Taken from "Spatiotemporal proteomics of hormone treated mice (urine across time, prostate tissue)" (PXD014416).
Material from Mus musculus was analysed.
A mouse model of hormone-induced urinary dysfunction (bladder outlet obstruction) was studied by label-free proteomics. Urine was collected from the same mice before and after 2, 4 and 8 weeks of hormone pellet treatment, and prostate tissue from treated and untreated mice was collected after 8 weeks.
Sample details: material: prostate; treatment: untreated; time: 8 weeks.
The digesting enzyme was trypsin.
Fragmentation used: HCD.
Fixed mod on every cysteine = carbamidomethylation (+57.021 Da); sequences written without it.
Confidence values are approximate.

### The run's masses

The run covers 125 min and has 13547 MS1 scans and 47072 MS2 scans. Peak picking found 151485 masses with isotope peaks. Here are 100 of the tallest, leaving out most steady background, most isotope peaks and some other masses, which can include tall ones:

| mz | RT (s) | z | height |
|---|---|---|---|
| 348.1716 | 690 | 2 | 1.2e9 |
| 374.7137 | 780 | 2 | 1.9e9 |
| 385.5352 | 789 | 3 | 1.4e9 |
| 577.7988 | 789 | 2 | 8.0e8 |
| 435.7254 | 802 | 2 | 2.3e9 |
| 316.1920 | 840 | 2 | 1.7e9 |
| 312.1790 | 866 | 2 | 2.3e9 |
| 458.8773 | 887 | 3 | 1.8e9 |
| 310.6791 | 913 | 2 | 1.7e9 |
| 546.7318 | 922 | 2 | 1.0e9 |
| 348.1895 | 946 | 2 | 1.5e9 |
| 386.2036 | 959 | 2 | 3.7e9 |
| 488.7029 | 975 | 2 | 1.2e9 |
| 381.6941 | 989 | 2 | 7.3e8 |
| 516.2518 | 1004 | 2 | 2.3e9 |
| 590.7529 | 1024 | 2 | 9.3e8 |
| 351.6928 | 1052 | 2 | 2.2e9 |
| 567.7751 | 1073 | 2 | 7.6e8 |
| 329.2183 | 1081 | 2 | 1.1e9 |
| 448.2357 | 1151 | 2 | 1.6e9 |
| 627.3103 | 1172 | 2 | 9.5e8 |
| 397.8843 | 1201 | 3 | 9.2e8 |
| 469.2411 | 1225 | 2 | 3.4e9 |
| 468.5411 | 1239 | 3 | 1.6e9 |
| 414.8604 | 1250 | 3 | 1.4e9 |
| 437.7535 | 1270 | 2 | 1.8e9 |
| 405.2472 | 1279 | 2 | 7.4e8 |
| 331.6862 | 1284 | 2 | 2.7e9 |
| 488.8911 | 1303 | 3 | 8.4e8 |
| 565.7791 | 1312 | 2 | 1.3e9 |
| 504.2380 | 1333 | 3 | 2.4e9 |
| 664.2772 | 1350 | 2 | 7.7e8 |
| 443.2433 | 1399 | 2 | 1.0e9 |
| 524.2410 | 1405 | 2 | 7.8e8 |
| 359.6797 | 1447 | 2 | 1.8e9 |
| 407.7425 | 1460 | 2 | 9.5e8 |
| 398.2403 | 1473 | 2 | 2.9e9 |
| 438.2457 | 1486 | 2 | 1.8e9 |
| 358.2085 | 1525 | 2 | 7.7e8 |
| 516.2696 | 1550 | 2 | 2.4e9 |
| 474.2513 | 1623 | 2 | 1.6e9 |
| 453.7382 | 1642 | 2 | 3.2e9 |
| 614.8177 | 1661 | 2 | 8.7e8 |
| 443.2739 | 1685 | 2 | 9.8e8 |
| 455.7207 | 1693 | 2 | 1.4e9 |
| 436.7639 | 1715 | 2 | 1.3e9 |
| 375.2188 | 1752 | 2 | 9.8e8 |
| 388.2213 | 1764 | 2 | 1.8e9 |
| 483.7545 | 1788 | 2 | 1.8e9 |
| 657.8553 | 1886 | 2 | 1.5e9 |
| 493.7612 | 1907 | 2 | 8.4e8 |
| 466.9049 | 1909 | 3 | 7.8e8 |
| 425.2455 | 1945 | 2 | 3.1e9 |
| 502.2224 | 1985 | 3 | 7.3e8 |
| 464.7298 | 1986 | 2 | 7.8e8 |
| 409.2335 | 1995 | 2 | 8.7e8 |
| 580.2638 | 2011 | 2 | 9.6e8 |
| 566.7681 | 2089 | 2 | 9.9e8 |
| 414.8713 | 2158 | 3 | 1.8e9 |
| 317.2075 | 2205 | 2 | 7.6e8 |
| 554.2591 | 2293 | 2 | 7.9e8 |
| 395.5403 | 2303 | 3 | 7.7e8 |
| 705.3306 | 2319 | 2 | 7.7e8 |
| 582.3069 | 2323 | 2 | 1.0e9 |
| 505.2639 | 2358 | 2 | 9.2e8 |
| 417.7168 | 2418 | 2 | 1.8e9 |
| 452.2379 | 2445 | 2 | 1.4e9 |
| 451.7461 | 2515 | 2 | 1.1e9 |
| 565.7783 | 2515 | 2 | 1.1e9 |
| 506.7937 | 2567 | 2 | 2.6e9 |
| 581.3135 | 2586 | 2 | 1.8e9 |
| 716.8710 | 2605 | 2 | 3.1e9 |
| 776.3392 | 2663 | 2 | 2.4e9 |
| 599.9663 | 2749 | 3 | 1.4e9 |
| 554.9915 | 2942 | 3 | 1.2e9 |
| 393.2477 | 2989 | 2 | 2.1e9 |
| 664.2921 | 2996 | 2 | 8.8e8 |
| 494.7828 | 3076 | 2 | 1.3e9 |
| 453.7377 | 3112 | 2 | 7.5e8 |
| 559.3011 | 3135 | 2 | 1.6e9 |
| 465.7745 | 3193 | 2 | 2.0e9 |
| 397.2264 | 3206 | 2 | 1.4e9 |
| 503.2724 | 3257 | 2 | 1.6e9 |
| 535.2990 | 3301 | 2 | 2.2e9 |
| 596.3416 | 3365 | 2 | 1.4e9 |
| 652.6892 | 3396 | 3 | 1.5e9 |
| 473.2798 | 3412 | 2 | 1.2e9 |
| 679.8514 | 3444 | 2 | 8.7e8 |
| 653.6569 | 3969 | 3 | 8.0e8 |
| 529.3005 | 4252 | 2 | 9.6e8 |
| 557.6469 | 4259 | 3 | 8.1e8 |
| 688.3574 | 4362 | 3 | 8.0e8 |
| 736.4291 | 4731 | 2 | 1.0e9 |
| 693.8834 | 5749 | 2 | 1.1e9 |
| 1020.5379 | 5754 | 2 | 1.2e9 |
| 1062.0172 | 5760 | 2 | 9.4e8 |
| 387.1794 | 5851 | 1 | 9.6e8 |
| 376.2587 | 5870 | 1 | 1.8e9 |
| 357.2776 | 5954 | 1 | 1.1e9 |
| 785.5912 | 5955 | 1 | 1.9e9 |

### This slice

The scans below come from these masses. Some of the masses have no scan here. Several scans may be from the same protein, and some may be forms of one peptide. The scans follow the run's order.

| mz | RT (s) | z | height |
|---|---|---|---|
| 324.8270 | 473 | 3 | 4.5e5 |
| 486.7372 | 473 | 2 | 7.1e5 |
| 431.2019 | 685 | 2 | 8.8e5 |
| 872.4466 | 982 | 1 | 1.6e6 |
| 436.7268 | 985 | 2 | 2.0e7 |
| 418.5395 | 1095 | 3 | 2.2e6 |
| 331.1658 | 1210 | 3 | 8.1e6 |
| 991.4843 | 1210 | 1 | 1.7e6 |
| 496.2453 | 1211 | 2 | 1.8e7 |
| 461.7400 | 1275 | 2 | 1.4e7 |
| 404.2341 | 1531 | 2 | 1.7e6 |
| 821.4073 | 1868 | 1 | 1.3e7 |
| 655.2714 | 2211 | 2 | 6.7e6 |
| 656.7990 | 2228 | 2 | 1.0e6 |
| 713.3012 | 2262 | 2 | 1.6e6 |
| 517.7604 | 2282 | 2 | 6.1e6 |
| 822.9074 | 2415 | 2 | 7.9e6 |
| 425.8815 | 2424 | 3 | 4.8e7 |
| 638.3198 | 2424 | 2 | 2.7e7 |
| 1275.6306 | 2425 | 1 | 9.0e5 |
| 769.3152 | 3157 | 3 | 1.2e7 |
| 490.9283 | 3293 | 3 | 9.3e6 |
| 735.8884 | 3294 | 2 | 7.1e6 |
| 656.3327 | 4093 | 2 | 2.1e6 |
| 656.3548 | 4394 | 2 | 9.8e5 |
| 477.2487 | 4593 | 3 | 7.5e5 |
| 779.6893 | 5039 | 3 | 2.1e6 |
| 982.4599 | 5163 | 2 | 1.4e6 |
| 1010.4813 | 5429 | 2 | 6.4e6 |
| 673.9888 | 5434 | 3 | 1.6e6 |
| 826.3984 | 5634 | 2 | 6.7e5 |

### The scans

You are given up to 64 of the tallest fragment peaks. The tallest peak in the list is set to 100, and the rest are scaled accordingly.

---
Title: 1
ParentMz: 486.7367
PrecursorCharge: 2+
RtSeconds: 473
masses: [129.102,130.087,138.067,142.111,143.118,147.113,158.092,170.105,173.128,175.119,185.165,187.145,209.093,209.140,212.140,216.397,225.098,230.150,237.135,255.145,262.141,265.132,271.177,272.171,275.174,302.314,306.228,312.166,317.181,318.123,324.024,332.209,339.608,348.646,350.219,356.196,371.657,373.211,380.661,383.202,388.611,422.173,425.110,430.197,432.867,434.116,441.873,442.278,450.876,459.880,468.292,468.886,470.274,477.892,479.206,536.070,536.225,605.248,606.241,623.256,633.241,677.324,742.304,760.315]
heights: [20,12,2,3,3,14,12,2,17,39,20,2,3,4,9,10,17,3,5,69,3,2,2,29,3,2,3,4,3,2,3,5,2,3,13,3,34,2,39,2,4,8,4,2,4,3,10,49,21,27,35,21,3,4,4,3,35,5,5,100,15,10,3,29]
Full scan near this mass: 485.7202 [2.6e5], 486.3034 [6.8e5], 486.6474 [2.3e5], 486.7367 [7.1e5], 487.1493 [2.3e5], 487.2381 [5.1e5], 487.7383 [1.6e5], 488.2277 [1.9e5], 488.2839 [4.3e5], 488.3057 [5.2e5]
Ion assignments: y1 175.12, y4 479.21, y5 536.23, y6 623.26, y7 760.32, y7^2 380.66, y8^2 430.20, b3 350.22, y1-17 158.09, y2-17 318.12, y6-18 605.25, y7-18 742.30, y7-18^2 371.66, b3-18 332.21, a2 185.17, int VH-28 209.14, int HS 225.10, int VH 237.14
Proposed peptides:
* LVHSGSGCR [99%]

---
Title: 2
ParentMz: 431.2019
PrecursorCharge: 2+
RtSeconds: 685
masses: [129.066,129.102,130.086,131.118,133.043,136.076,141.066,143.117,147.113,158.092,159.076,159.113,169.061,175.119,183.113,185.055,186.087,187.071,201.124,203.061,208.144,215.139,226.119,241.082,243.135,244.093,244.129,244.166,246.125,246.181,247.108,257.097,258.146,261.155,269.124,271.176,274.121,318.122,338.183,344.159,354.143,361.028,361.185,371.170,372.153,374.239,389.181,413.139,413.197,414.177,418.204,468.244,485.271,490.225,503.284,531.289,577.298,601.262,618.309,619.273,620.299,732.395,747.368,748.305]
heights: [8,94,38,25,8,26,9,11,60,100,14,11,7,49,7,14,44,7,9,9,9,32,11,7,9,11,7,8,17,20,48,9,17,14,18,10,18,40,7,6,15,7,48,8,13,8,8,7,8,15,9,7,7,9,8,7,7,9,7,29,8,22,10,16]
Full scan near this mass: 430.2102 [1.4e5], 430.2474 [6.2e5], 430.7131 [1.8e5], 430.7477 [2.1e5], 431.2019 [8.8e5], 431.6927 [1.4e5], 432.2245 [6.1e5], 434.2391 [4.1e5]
Ion assignments: y1 175.12, y3 361.19, y4 490.23, y5 619.27, y6 748.31, b2 243.14, y1-17 158.09, y3-17 344.16, y5-18 601.26, a2 215.14
Proposed peptides:
* LEEEADR [98%]

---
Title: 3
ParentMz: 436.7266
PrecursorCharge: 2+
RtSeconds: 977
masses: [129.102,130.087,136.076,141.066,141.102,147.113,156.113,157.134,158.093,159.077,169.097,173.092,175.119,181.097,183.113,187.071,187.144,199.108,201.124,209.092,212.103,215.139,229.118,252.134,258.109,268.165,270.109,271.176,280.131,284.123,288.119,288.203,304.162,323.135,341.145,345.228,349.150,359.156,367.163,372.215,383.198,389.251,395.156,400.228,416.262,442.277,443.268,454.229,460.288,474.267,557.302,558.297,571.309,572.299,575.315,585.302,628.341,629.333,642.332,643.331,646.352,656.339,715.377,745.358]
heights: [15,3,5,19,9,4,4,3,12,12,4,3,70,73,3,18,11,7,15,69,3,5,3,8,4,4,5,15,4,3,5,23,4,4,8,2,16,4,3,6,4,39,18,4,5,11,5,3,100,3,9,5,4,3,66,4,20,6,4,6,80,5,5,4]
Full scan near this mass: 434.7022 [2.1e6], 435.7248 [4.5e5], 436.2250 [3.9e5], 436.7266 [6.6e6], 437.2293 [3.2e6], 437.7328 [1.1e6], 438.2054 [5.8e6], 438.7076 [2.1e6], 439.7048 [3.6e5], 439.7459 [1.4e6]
Ion assignments: y1 175.12, y2 288.20, y3 389.25, y4 460.29, y5 575.32, y6 646.35, y1-17 158.09, y2-17 271.18, y4-18 442.28, y5-18 557.30, y6-18 628.34, b2-18 209.09, b3-18 280.13, b4-18 395.16, a2 199.11, int PA-28 141.10, int AD-28 159.08, int PA 169.10, int AT 173.09, int AD 187.07, int TI-28 187.14, int TI 215.14, int ADA 258.11, int DAT-18 270.11, int PAD 284.12, int DAT 288.12, int ADAT 359.16
Proposed peptides:
* EPADATIR [99%]

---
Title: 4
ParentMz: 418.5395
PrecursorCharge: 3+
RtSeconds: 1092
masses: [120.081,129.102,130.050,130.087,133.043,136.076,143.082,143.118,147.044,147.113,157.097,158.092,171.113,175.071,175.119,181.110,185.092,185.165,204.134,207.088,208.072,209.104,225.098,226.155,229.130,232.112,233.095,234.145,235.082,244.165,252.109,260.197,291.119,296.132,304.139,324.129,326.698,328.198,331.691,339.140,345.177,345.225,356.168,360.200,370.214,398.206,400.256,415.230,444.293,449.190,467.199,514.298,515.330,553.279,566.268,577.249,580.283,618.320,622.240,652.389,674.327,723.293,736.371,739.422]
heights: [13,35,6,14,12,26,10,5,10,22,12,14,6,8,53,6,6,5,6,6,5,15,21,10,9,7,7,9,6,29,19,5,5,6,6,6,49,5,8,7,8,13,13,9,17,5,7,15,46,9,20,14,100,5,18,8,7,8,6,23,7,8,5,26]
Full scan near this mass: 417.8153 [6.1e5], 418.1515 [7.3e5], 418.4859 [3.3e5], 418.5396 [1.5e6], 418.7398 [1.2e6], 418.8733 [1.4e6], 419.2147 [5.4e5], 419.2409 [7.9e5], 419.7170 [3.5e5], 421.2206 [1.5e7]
Ion assignments: y1 147.11, y2 244.17, y4 415.23, y5 514.30, y6 674.33, b2 252.11, b3 339.14, b4 467.20, b5 580.28, y1-18 129.10, y1-17 130.09, y2-18 226.16, y4-17 398.21, b2-17 235.08, b4-18 449.19, b4-18^2 225.10, b6-17 723.29, imm(C(cam)) 133.04
Proposed peptides:
* HNSQLCVGNPK [99%]

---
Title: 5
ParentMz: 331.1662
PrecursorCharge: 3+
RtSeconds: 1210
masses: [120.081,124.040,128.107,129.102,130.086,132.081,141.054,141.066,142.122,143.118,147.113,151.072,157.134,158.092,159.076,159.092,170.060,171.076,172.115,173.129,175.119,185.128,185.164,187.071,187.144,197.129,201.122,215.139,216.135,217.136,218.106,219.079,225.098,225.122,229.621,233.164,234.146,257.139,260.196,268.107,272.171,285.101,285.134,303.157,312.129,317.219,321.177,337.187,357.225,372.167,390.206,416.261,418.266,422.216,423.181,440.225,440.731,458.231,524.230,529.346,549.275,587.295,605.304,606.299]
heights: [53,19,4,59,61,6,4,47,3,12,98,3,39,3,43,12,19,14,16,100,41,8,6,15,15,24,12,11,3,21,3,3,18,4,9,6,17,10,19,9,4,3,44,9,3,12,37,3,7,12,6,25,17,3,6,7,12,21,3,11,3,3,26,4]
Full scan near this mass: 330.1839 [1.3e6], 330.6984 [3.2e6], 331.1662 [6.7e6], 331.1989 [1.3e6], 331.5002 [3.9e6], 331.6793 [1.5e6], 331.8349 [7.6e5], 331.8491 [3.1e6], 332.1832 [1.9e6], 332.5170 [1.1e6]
Ion assignments: y1 147.11, y2 234.15, y3 321.18, y4 458.23, y4^2 229.62, y5 605.30, y5^2 303.16, b2 187.07, y1-18 129.10, y1-17 130.09, y2-18 216.14, y4-18 440.23, y5-18 587.30, a2 159.08, int HSS 312.13, int FHS 372.17, imm(F) 120.08
Proposed peptides:
* GESLFHSSK [99%]

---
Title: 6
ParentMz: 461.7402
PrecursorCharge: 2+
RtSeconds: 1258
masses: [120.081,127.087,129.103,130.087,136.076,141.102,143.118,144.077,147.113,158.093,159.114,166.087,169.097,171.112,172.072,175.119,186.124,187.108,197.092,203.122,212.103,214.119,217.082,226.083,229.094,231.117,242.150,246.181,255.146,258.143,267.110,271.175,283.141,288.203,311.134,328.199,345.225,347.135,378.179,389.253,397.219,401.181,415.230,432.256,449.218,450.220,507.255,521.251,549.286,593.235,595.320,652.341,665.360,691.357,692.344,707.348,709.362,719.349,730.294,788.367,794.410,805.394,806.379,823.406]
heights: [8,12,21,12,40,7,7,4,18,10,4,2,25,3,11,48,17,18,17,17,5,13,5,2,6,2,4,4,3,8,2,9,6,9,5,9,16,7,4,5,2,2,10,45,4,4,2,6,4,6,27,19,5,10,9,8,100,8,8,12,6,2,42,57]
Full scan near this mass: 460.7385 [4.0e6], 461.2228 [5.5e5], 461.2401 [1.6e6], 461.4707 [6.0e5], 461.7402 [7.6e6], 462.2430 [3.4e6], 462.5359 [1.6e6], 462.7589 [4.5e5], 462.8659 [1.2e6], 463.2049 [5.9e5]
Ion assignments: y1 175.12, y2 288.20, y3 345.23, y4 432.26, y5 595.32, y6 652.34, y7 709.36, y8 823.41, b2 214.12, y1-17 158.09, y2-17 271.18, y3-17 328.20, y4-17 415.23, y7-18 691.36, y8-18 805.39, y8-17 806.38, b2-17 197.09, b4-17 311.13, a2 186.12, int GL-28 143.12, int NG-28 144.08, int GL 171.11, int NG 172.07, int NGG 229.09, int SGL 258.14, imm(Y) 136.08
Proposed peptides:
* VNGGYSGLR [99%]

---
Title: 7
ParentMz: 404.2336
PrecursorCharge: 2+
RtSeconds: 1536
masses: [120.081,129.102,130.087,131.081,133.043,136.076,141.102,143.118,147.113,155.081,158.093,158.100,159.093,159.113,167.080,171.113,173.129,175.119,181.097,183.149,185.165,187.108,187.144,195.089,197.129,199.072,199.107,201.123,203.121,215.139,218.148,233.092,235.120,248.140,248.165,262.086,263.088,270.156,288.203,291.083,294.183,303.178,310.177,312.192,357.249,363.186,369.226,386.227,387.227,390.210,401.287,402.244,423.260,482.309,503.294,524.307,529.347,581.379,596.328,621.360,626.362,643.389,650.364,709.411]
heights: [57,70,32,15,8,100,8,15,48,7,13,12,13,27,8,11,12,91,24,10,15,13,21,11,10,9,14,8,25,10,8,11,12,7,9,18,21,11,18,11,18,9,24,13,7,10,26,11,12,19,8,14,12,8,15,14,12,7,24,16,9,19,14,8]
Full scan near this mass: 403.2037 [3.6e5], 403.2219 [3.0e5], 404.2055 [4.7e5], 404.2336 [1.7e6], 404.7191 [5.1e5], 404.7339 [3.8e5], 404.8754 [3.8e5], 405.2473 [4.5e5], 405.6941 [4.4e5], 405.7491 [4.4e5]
Ion assignments: y1 147.11, y2 310.18, y3 423.26, y4 524.31, y5 621.36, b2 187.11, y1-18 129.10, y1-17 130.09, a2 159.11, int PTL-18 294.18, int PTL 312.19, imm(Y) 136.08
Proposed peptides:
* VSPTLYK [99%]

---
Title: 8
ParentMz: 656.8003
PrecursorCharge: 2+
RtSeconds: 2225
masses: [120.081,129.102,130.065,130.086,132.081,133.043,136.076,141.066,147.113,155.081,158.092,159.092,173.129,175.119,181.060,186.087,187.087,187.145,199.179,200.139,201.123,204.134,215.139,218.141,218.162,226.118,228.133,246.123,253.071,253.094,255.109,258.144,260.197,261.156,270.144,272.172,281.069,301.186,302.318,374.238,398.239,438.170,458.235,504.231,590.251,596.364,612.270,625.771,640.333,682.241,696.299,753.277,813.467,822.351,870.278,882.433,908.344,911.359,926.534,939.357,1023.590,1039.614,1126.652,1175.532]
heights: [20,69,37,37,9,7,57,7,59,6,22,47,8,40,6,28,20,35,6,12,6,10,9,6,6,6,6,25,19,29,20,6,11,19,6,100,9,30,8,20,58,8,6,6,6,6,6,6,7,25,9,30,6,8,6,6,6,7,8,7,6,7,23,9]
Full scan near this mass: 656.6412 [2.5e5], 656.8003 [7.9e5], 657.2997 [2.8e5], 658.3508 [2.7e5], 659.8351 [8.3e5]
Ion assignments: y1 147.11, y2 260.20, y3 374.24, y10 1175.53, b2 253.09, b4 438.17, b6 682.24, b7 753.28, b8 939.36, y1-18 129.10, y1-17 130.09, a8 911.36, imm(W) 159.09
Proposed peptides:
* HDNAEDAWNLK [99%]

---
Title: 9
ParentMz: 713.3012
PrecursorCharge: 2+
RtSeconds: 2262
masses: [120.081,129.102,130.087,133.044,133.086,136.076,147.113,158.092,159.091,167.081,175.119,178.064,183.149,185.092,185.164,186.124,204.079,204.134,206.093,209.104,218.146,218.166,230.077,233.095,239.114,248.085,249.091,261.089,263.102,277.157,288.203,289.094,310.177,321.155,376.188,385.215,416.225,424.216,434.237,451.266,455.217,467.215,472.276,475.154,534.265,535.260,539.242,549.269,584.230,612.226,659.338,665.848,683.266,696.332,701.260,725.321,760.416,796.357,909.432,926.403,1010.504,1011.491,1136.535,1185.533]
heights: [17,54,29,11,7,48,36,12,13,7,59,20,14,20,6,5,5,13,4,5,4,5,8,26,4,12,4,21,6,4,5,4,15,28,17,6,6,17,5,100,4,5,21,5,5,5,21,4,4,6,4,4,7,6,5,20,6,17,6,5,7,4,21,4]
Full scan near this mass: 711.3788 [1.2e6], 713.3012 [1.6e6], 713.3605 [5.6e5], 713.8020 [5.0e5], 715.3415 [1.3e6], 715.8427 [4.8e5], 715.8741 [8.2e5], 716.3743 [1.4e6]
Ion assignments: y1 147.11, y2 310.18, y3 424.22, y4 539.24, y5 725.32, y6 796.36, y7^2 467.22, b2 261.09, y1-18 129.10, y1-17 130.09, b5-18 612.23, b6-18 683.27, a2 233.10, imm(Y) 136.08, imm(W) 159.09
Proposed peptides:
* EMMTHAWN(deam)NYK [98%]

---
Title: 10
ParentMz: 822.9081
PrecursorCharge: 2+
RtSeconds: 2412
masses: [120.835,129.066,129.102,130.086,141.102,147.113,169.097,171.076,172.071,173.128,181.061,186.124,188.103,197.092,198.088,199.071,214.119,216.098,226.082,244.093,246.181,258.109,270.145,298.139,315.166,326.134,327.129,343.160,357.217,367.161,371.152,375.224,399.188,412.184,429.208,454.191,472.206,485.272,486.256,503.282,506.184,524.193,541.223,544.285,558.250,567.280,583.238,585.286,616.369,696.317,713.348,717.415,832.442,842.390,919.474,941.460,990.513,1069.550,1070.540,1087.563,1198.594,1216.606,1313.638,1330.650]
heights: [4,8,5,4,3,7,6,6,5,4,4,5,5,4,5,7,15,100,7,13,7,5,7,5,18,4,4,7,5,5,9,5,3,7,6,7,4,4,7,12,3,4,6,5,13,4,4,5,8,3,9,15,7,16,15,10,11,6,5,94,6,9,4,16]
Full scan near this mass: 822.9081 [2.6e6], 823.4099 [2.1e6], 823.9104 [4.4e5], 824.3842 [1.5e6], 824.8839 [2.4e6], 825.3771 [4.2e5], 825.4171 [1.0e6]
Ion assignments: y1 147.11, y2 246.18, y3 375.22, y4 503.28, y5 616.37, y6 717.42, y7 832.44, y8 919.47, y9 990.51, y10 1087.56, y10^2 544.29, y11 1216.61, y12 1330.65, b2 216.10, b3 315.17, b4 429.21, b5 558.25, y1-18 129.10, y1-17 130.09, y3-18 357.22, y4-18 485.27, y4-17 486.26, y10-18 1069.55, y10-17 1070.54, y11-18 1198.59, b2-18 198.09, b2-17 199.07, b3-17 298.14, b4-17 412.18, b5-17 541.22, a2 188.10, int PA-28 141.10, int PA 169.10, int NV-28 186.12, int NV 214.12, int NE-18 226.08, int NE 244.09, int QE 258.11, int VNE 343.16, int PASDT 472.21, int PASDTL 585.29
Proposed peptides:
* TNVNEPASDTLQEVK [99%]

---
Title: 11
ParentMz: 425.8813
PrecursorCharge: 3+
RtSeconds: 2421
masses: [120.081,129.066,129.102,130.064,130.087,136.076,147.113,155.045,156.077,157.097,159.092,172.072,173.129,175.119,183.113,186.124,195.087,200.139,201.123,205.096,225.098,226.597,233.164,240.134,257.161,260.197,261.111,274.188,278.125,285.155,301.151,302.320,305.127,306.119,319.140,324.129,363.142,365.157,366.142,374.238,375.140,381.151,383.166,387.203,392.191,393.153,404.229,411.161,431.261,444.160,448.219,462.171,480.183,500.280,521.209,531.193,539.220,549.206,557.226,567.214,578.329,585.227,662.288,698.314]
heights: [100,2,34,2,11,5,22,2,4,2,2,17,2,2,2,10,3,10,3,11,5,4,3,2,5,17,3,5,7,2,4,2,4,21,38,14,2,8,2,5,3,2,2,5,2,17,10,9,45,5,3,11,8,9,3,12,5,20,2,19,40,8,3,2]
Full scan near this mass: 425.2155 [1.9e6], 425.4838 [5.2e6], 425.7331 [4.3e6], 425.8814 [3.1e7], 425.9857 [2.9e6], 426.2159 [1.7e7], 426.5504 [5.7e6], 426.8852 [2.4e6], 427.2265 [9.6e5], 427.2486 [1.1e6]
Ion assignments: y1 147.11, y2 260.20, y3 374.24, y4 431.26, y5 578.33, b3 324.13, b4 411.16, b6 585.23, b7 698.31, y1-18 129.10, y1-17 130.09, b3-18 306.12, b4-18 393.15, b5-18 480.18, b6-18 567.21, a4 383.17, int GN 172.07, int SL-28 173.13, int SL-18 183.11, int GH 195.09, int SL 201.12, int FG 205.10, int HS 225.10, int GNI 285.16, int FGN 319.14, imm(F) 120.08
Proposed peptides:
* EGHSSSLFGNIK [99%]

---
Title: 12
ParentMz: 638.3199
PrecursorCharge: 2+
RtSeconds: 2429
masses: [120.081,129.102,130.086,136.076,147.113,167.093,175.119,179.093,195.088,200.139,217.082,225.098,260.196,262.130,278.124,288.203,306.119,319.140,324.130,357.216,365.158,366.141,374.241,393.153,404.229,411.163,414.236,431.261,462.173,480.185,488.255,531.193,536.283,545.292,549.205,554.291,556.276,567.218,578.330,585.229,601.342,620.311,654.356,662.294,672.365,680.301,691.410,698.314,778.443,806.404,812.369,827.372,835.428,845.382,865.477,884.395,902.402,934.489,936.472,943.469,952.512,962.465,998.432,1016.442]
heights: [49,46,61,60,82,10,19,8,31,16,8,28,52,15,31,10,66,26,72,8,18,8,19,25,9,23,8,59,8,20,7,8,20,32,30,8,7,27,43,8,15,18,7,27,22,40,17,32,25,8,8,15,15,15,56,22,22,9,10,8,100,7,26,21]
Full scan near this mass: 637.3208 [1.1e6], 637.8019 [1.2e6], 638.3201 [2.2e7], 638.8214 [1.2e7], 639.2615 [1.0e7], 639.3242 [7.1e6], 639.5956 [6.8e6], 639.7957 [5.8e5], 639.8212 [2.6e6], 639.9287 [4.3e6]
The same neutral mass as scan 11, at another charge and at about the same time. Shared peaks include that scan's b4, b6, b7, y1, y2, y3, y4 and y5.
Ion assignments: y1 147.11, y2 260.20, y3 374.24, y4 431.26, y5 578.33, y6 691.41, y7 778.44, y8 865.48, y9 952.51, y10^2 545.29, b3 324.13, b4 411.16, b6 585.23, b7 698.31, b8 845.38, b9 902.40, b10 1016.44, y1-18 129.10, y1-17 130.09, y3-17 357.22, y4-17 414.24, y9-18 934.49, y10-18^2 536.28, b3-18 306.12, b4-18 393.15, b5-18 480.19, b6-18 567.22, b7-18 680.30, b8-18 827.37, b9-18 884.40, b10-18 998.43, int GH-28 167.09, int GH 195.09, int HS 225.10, int FGN 319.14, imm(F) 120.08
Proposed peptides:
* EGHSSSLFGNIK [99%]

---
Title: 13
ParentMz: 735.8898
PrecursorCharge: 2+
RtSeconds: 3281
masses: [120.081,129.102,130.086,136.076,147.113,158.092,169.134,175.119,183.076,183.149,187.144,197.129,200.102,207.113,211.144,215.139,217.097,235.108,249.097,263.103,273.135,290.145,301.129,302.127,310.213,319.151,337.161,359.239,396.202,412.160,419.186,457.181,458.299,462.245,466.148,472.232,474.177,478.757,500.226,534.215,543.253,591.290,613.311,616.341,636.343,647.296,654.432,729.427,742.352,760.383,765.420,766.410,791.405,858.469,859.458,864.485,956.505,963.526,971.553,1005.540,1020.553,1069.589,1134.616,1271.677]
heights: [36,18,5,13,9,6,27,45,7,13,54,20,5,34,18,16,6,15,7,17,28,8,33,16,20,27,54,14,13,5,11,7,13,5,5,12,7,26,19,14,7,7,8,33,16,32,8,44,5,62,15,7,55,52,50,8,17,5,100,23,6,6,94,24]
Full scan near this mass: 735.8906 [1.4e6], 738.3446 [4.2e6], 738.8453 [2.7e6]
Ion assignments: y1 175.12, y3 359.24, y6 616.34, y7 729.43, y8 858.47, y9 971.55, y10 1134.62, y11 1271.68, y11^2 636.34, b2 200.10, b3 337.16, b4 500.23, b5 613.31, b6 742.35, y1-17 158.09, b2-17 183.08, b3-18 319.15, a4 472.23, int HY-28 273.14, int HY 301.13, int HYLE 543.25, imm(Y) 136.08
Proposed peptides:
* AQHYLELGAEIAR [99%]

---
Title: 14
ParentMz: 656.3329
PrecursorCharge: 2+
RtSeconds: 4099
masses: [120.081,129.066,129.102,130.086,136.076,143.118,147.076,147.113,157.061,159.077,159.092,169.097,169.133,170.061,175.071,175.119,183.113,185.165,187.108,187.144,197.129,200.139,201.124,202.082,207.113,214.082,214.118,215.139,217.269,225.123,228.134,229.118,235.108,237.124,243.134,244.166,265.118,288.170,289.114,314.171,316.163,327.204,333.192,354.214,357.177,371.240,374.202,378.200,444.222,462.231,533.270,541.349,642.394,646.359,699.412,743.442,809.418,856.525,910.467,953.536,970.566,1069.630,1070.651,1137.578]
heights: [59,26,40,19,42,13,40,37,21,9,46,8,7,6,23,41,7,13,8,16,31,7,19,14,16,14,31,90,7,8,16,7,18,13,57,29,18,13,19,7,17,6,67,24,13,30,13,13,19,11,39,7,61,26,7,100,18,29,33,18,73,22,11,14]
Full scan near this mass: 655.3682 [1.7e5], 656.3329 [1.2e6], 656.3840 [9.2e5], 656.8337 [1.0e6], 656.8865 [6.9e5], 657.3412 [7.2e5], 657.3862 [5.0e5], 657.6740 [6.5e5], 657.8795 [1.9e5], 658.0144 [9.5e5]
Ion assignments: y1 147.11, y2 333.19, y3 462.23, y4 533.27, y5 646.36, y6 809.42, y7 910.47, b2 175.07, b4 289.11, y1-18 129.10, y1-17 130.09, y2-17 316.16, y3-18 444.22, b2-18 157.06, b3-18 214.08, a2 147.08, int SGG 202.08, int GGL 228.13, int IAE 314.17, int LTY 378.20, imm(Y) 136.08, imm(W) 159.09
Proposed peptides:
* SSGGLTYIAEWK [99%]

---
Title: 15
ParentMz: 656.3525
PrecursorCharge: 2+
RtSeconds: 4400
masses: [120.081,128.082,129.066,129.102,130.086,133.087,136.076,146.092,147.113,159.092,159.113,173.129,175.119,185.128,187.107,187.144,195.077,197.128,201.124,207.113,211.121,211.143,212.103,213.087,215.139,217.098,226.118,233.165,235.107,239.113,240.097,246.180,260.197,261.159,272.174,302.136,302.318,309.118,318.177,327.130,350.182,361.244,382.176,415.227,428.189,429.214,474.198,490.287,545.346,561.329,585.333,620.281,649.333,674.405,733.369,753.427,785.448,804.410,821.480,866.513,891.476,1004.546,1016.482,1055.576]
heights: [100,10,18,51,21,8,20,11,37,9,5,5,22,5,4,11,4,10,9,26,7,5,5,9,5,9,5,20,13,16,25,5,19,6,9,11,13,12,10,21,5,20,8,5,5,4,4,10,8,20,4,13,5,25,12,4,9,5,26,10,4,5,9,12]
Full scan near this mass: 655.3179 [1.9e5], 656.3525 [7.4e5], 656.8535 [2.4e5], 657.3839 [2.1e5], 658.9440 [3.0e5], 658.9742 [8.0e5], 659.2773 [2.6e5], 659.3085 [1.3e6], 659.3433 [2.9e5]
Ion assignments: y1 147.11, y2 260.20, y3 361.24, y4 490.29, y5 561.33, y6 674.41, y7 821.48, y9 1055.58, y1-18 129.10, y1-17 130.09, b2-18 239.11, b2-17 240.10, b3-17 327.13, b4-17 474.20, b5-18 620.28, b6-18 733.37, b7-18 804.41, int LA 185.13, int TL-28 187.14, int TL-18 197.13, int SF-28 207.11, int TL 215.14, int SF-18 217.10, int FL-28 233.17, int SF 235.11, int FL 261.16, int AET 302.14, int SFF 382.18, imm(F) 120.08
Proposed peptides:
* QQSFFLAETLK [99%]

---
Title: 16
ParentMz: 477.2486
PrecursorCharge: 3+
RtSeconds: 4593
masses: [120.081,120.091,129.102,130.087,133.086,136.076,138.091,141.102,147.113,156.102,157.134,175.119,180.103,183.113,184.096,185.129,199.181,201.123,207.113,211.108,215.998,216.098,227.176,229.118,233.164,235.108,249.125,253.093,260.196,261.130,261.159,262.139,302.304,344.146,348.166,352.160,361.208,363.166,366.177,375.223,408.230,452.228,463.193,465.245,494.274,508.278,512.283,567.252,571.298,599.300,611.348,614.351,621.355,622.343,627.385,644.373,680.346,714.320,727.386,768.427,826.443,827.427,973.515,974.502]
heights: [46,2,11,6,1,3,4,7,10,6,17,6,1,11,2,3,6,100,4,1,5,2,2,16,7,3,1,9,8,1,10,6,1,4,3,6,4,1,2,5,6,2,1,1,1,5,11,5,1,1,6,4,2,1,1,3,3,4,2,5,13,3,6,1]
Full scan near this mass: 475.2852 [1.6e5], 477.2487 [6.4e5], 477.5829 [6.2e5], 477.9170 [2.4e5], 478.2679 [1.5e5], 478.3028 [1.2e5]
Ion assignments: y1 147.11, y2 260.20, y3 375.22, y4 512.28, y5 611.35, y7 826.44, y8 973.52, b2 229.12, b3 344.15, y1-18 129.10, y1-17 130.09, y4-18 494.27, b2-18 211.11, a2 201.12, int FS-28 207.11, int SQ 216.10, int LF-28 233.16, int FS 235.11, int HD 253.09, int LF 261.16, int VHD 352.16, int FSQ 363.17, int HDL 366.18, int SQVH 452.23, int VHDL 465.25, imm(F) 120.08
Proposed peptides:
* DLDLFSQVHDLK [99%]

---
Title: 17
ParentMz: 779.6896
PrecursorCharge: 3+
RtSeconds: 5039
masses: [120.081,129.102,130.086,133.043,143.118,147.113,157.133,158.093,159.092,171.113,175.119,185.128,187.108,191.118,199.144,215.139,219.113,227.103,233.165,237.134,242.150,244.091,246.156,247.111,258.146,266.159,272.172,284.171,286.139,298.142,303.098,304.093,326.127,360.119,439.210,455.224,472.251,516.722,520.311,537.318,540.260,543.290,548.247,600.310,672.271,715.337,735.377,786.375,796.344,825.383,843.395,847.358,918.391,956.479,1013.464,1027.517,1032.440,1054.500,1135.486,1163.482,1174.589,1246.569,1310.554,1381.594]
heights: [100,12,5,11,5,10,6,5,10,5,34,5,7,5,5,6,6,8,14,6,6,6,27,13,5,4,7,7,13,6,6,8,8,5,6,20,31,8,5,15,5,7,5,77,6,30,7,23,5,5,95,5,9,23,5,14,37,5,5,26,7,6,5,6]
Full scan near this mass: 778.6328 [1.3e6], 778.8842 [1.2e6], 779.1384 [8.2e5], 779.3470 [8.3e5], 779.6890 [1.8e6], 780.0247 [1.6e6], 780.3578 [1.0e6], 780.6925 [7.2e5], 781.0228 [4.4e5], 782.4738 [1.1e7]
Ion assignments: y1 175.12, y2 246.16, y4 472.25, y5 543.29, y6 600.31, y7 715.34, y8 786.38, y9 843.40, y10 956.48, y11 1027.52, y12 1174.59, b3 326.13, b4 439.21, b5 540.26, b7 847.36, b8 918.39, b10 1032.44, b10^2 516.72, b11 1163.48, b12 1310.55, b13 1381.59, y1-17 158.09, y4-17 455.22, y9-18 825.38, a11 1135.49, int LG-28 143.12, int AL-28 157.13, int LG 171.11, int AL 185.13, int FA-28 191.12, int LT 215.14, int FA 219.11, int PE 227.10, int ALG 242.15, int GAD 244.09, int APE 298.14, imm(F) 120.08, imm(C(cam)) 133.04
Proposed peptides:
* MGHLTCFAGGMFALGADGAPEAR [99%]

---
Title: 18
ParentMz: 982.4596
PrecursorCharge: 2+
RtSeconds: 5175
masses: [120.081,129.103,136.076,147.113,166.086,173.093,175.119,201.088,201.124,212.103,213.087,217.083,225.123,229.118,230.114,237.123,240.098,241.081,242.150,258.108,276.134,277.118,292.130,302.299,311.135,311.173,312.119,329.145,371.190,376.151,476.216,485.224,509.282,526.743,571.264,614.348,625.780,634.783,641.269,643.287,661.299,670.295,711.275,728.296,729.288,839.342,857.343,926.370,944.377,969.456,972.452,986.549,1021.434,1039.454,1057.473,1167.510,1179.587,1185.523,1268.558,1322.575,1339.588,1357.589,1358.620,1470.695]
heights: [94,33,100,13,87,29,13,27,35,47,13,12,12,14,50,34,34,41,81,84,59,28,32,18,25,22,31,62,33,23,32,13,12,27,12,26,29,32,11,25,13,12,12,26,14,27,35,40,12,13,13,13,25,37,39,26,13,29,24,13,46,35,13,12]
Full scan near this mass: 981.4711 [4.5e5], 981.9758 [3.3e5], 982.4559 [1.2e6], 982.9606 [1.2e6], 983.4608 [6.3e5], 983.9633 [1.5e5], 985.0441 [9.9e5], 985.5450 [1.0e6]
Ion assignments: y1 166.09, y2 237.12, b2 217.08, b6 729.29, b7 857.34, b8 944.38, b9 1057.47, b10 1185.52, b12 1357.59, b13 1470.70, y4-18 476.22, b6-18 711.28, b7-18 839.34, b8-18 926.37, b9-18 1039.45, b10-18 1167.51, b11-18 1268.56, b11-18^2 634.78, b12-18 1339.59, b12-18^2 670.30, int TA 173.09, int EA 201.09, int SL 201.12, int QT-18 212.10, int QT 230.11, int QE-18 240.10, int LQ 242.15, int QE 258.11, int QEA-18 311.14, int QEA 329.15, int PYD 376.15, int PYDHQ 641.27, imm(F) 120.08, imm(Y) 136.08
Proposed peptides:
* ESPYDHQSLQTALQEAF [99%]

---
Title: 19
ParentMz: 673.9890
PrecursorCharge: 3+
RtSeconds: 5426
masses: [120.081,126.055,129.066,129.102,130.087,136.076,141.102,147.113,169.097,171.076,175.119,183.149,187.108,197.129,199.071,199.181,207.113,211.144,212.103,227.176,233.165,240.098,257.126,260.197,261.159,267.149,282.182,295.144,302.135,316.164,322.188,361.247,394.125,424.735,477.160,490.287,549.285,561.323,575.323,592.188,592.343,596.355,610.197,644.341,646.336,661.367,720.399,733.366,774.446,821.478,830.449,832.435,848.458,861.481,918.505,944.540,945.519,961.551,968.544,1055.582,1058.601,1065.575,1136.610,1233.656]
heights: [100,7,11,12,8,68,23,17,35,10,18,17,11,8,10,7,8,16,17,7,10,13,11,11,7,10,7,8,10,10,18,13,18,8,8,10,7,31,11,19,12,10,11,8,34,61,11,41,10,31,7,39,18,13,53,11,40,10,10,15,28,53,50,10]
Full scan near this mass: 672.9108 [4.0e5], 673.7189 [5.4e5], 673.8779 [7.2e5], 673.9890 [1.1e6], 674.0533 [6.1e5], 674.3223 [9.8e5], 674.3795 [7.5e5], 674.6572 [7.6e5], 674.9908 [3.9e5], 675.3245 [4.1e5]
Relative to scan 15, this peptide measures about 708.25 Da heavier. Recurring here: that scan's y1, y2, y3, y4, y5, y7 and y9.
Ion assignments: y1 147.11, y2 260.20, y3 361.25, y4 490.29, y5 561.32, y7 821.48, y8 968.54, y9 1055.58, b5 610.20, y1-18 129.10, y1-17 130.09, b2-18 199.07, b4-18 477.16, b5-18 592.19, int AET 302.14, int YDD 394.13, imm(F) 120.08, imm(Y) 136.08
Proposed peptides:
* ESYDDVQQSFFLAETLK [99%]

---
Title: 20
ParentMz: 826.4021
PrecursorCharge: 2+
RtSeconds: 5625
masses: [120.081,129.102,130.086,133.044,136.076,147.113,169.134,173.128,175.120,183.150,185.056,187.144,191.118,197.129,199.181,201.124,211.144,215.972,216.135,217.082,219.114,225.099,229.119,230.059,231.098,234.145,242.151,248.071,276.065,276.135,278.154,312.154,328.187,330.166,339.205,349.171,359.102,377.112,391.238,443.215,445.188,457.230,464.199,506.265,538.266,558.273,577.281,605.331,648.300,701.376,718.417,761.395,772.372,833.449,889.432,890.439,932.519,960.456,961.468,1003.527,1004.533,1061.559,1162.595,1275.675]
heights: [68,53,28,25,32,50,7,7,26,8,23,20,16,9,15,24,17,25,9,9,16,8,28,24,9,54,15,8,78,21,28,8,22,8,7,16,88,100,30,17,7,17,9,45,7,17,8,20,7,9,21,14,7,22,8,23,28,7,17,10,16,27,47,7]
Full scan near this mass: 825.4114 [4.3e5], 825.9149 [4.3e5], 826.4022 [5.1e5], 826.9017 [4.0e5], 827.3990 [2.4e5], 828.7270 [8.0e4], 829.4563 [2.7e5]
Ion assignments: y1 147.11, y2 278.15, y3 391.24, y4 506.27, y5 605.33, y6 718.42, y7 833.45, y8 932.52, y9 1061.56, y10 1162.60, y11 1275.68, b2 276.07, b3 377.11, y1-18 129.10, y1-17 130.09, b3-18 359.10, a1 133.04, a2 248.07, int EV-28 201.12, int DT 217.08, int EV 229.12, int TE 231.10, int DTL-18 312.15, int VDL 328.19, int DTL 330.17, int DLVD 443.22, int EVDL 457.23
Proposed peptides:
* CDTLTEVDLVDLMK [99%]

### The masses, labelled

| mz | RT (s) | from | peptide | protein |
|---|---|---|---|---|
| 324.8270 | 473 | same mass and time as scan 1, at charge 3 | LVHSGSGCR | Sntb2 |
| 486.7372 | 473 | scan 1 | LVHSGSGCR | Sntb2 |
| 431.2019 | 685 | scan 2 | LEEEADR | Cul4a (or a close relative) |
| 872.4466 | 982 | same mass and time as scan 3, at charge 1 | EPADATIR | Man1a1 |
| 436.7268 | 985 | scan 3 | EPADATIR | Man1a1 |
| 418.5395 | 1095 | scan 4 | HNSQLCVGNPK | Cma1 |
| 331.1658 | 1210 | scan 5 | GESLFHSSK | Epcam |
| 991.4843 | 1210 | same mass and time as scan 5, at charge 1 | GESLFHSSK | Epcam |
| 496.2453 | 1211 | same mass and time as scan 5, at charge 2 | GESLFHSSK | Epcam |
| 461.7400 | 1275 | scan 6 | VNGGYSGLR | Man1a1 |
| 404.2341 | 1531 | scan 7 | VSPTLYK | Cul4a |
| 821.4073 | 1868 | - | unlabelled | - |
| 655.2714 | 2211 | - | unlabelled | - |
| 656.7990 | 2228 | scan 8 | HDNAEDAWNLK | Lrpprc |
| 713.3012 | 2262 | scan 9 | EMMTHAWN(deam)NYK | Man1a1 |
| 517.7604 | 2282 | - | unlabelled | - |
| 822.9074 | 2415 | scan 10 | TNVNEPASDTLQEVK | Cma1 |
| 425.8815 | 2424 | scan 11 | EGHSSSLFGNIK | Man1a1 |
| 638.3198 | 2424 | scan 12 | EGHSSSLFGNIK | Man1a1 |
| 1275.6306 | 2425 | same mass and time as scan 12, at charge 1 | EGHSSSLFGNIK | Man1a1 |
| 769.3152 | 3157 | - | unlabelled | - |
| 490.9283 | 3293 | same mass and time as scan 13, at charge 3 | AQHYLELGAEIAR | Man1a1 |
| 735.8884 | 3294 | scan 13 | AQHYLELGAEIAR | Man1a1 |
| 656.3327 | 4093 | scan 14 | SSGGLTYIAEWK | Man1a1 |
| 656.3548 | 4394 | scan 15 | QQSFFLAETLK | Man1a1 (or a close relative) |
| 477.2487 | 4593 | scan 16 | DLDLFSQVHDLK | Trip11 |
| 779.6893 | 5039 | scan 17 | MGHLTCFAGGMFALGADGAPEAR | Man1a1 |
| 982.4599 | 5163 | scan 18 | ESPYDHQSLQTALQEAF | Epcam |
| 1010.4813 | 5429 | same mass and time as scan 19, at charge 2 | ESYDDVQQSFFLAETLK | Man1a1 |
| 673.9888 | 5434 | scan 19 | ESYDDVQQSFFLAETLK | Man1a1 |
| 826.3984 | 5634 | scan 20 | CDTLTEVDLVDLMK | Cbr3 |

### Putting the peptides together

- Scans 2 and 7: 2 peptides of Cullin-4A (Cul4a, Q3TCH7). These scans cover residues 98-104 and 267-273 of its 759 residues. 1 of the peptides could also come from a close relative.
- Scans 3, 6, 9, 11, 12, 13, 14, 15, 17 and 19: 9 peptides of Mannosyl-oligosaccharide 1,2-alpha-mannosidase IA (Man1a1, P45700). These scans cover residues 188-195, 203-213, 228-239, 454-465, 473-508, 583-591 and 598-614 of its 655 residues. 1 of the peptides could also come from a close relative.
- Scans 4 and 10: 2 peptides of Chymase (Cma1, P21844). These scans cover residues 152-166 and 183-193 of its 247 residues.
- Scans 5 and 18: 2 peptides of Epithelial cell adhesion molecule (Epcam, Q99JW5). These scans cover residues 154-170 and 222-230 of its 315 residues.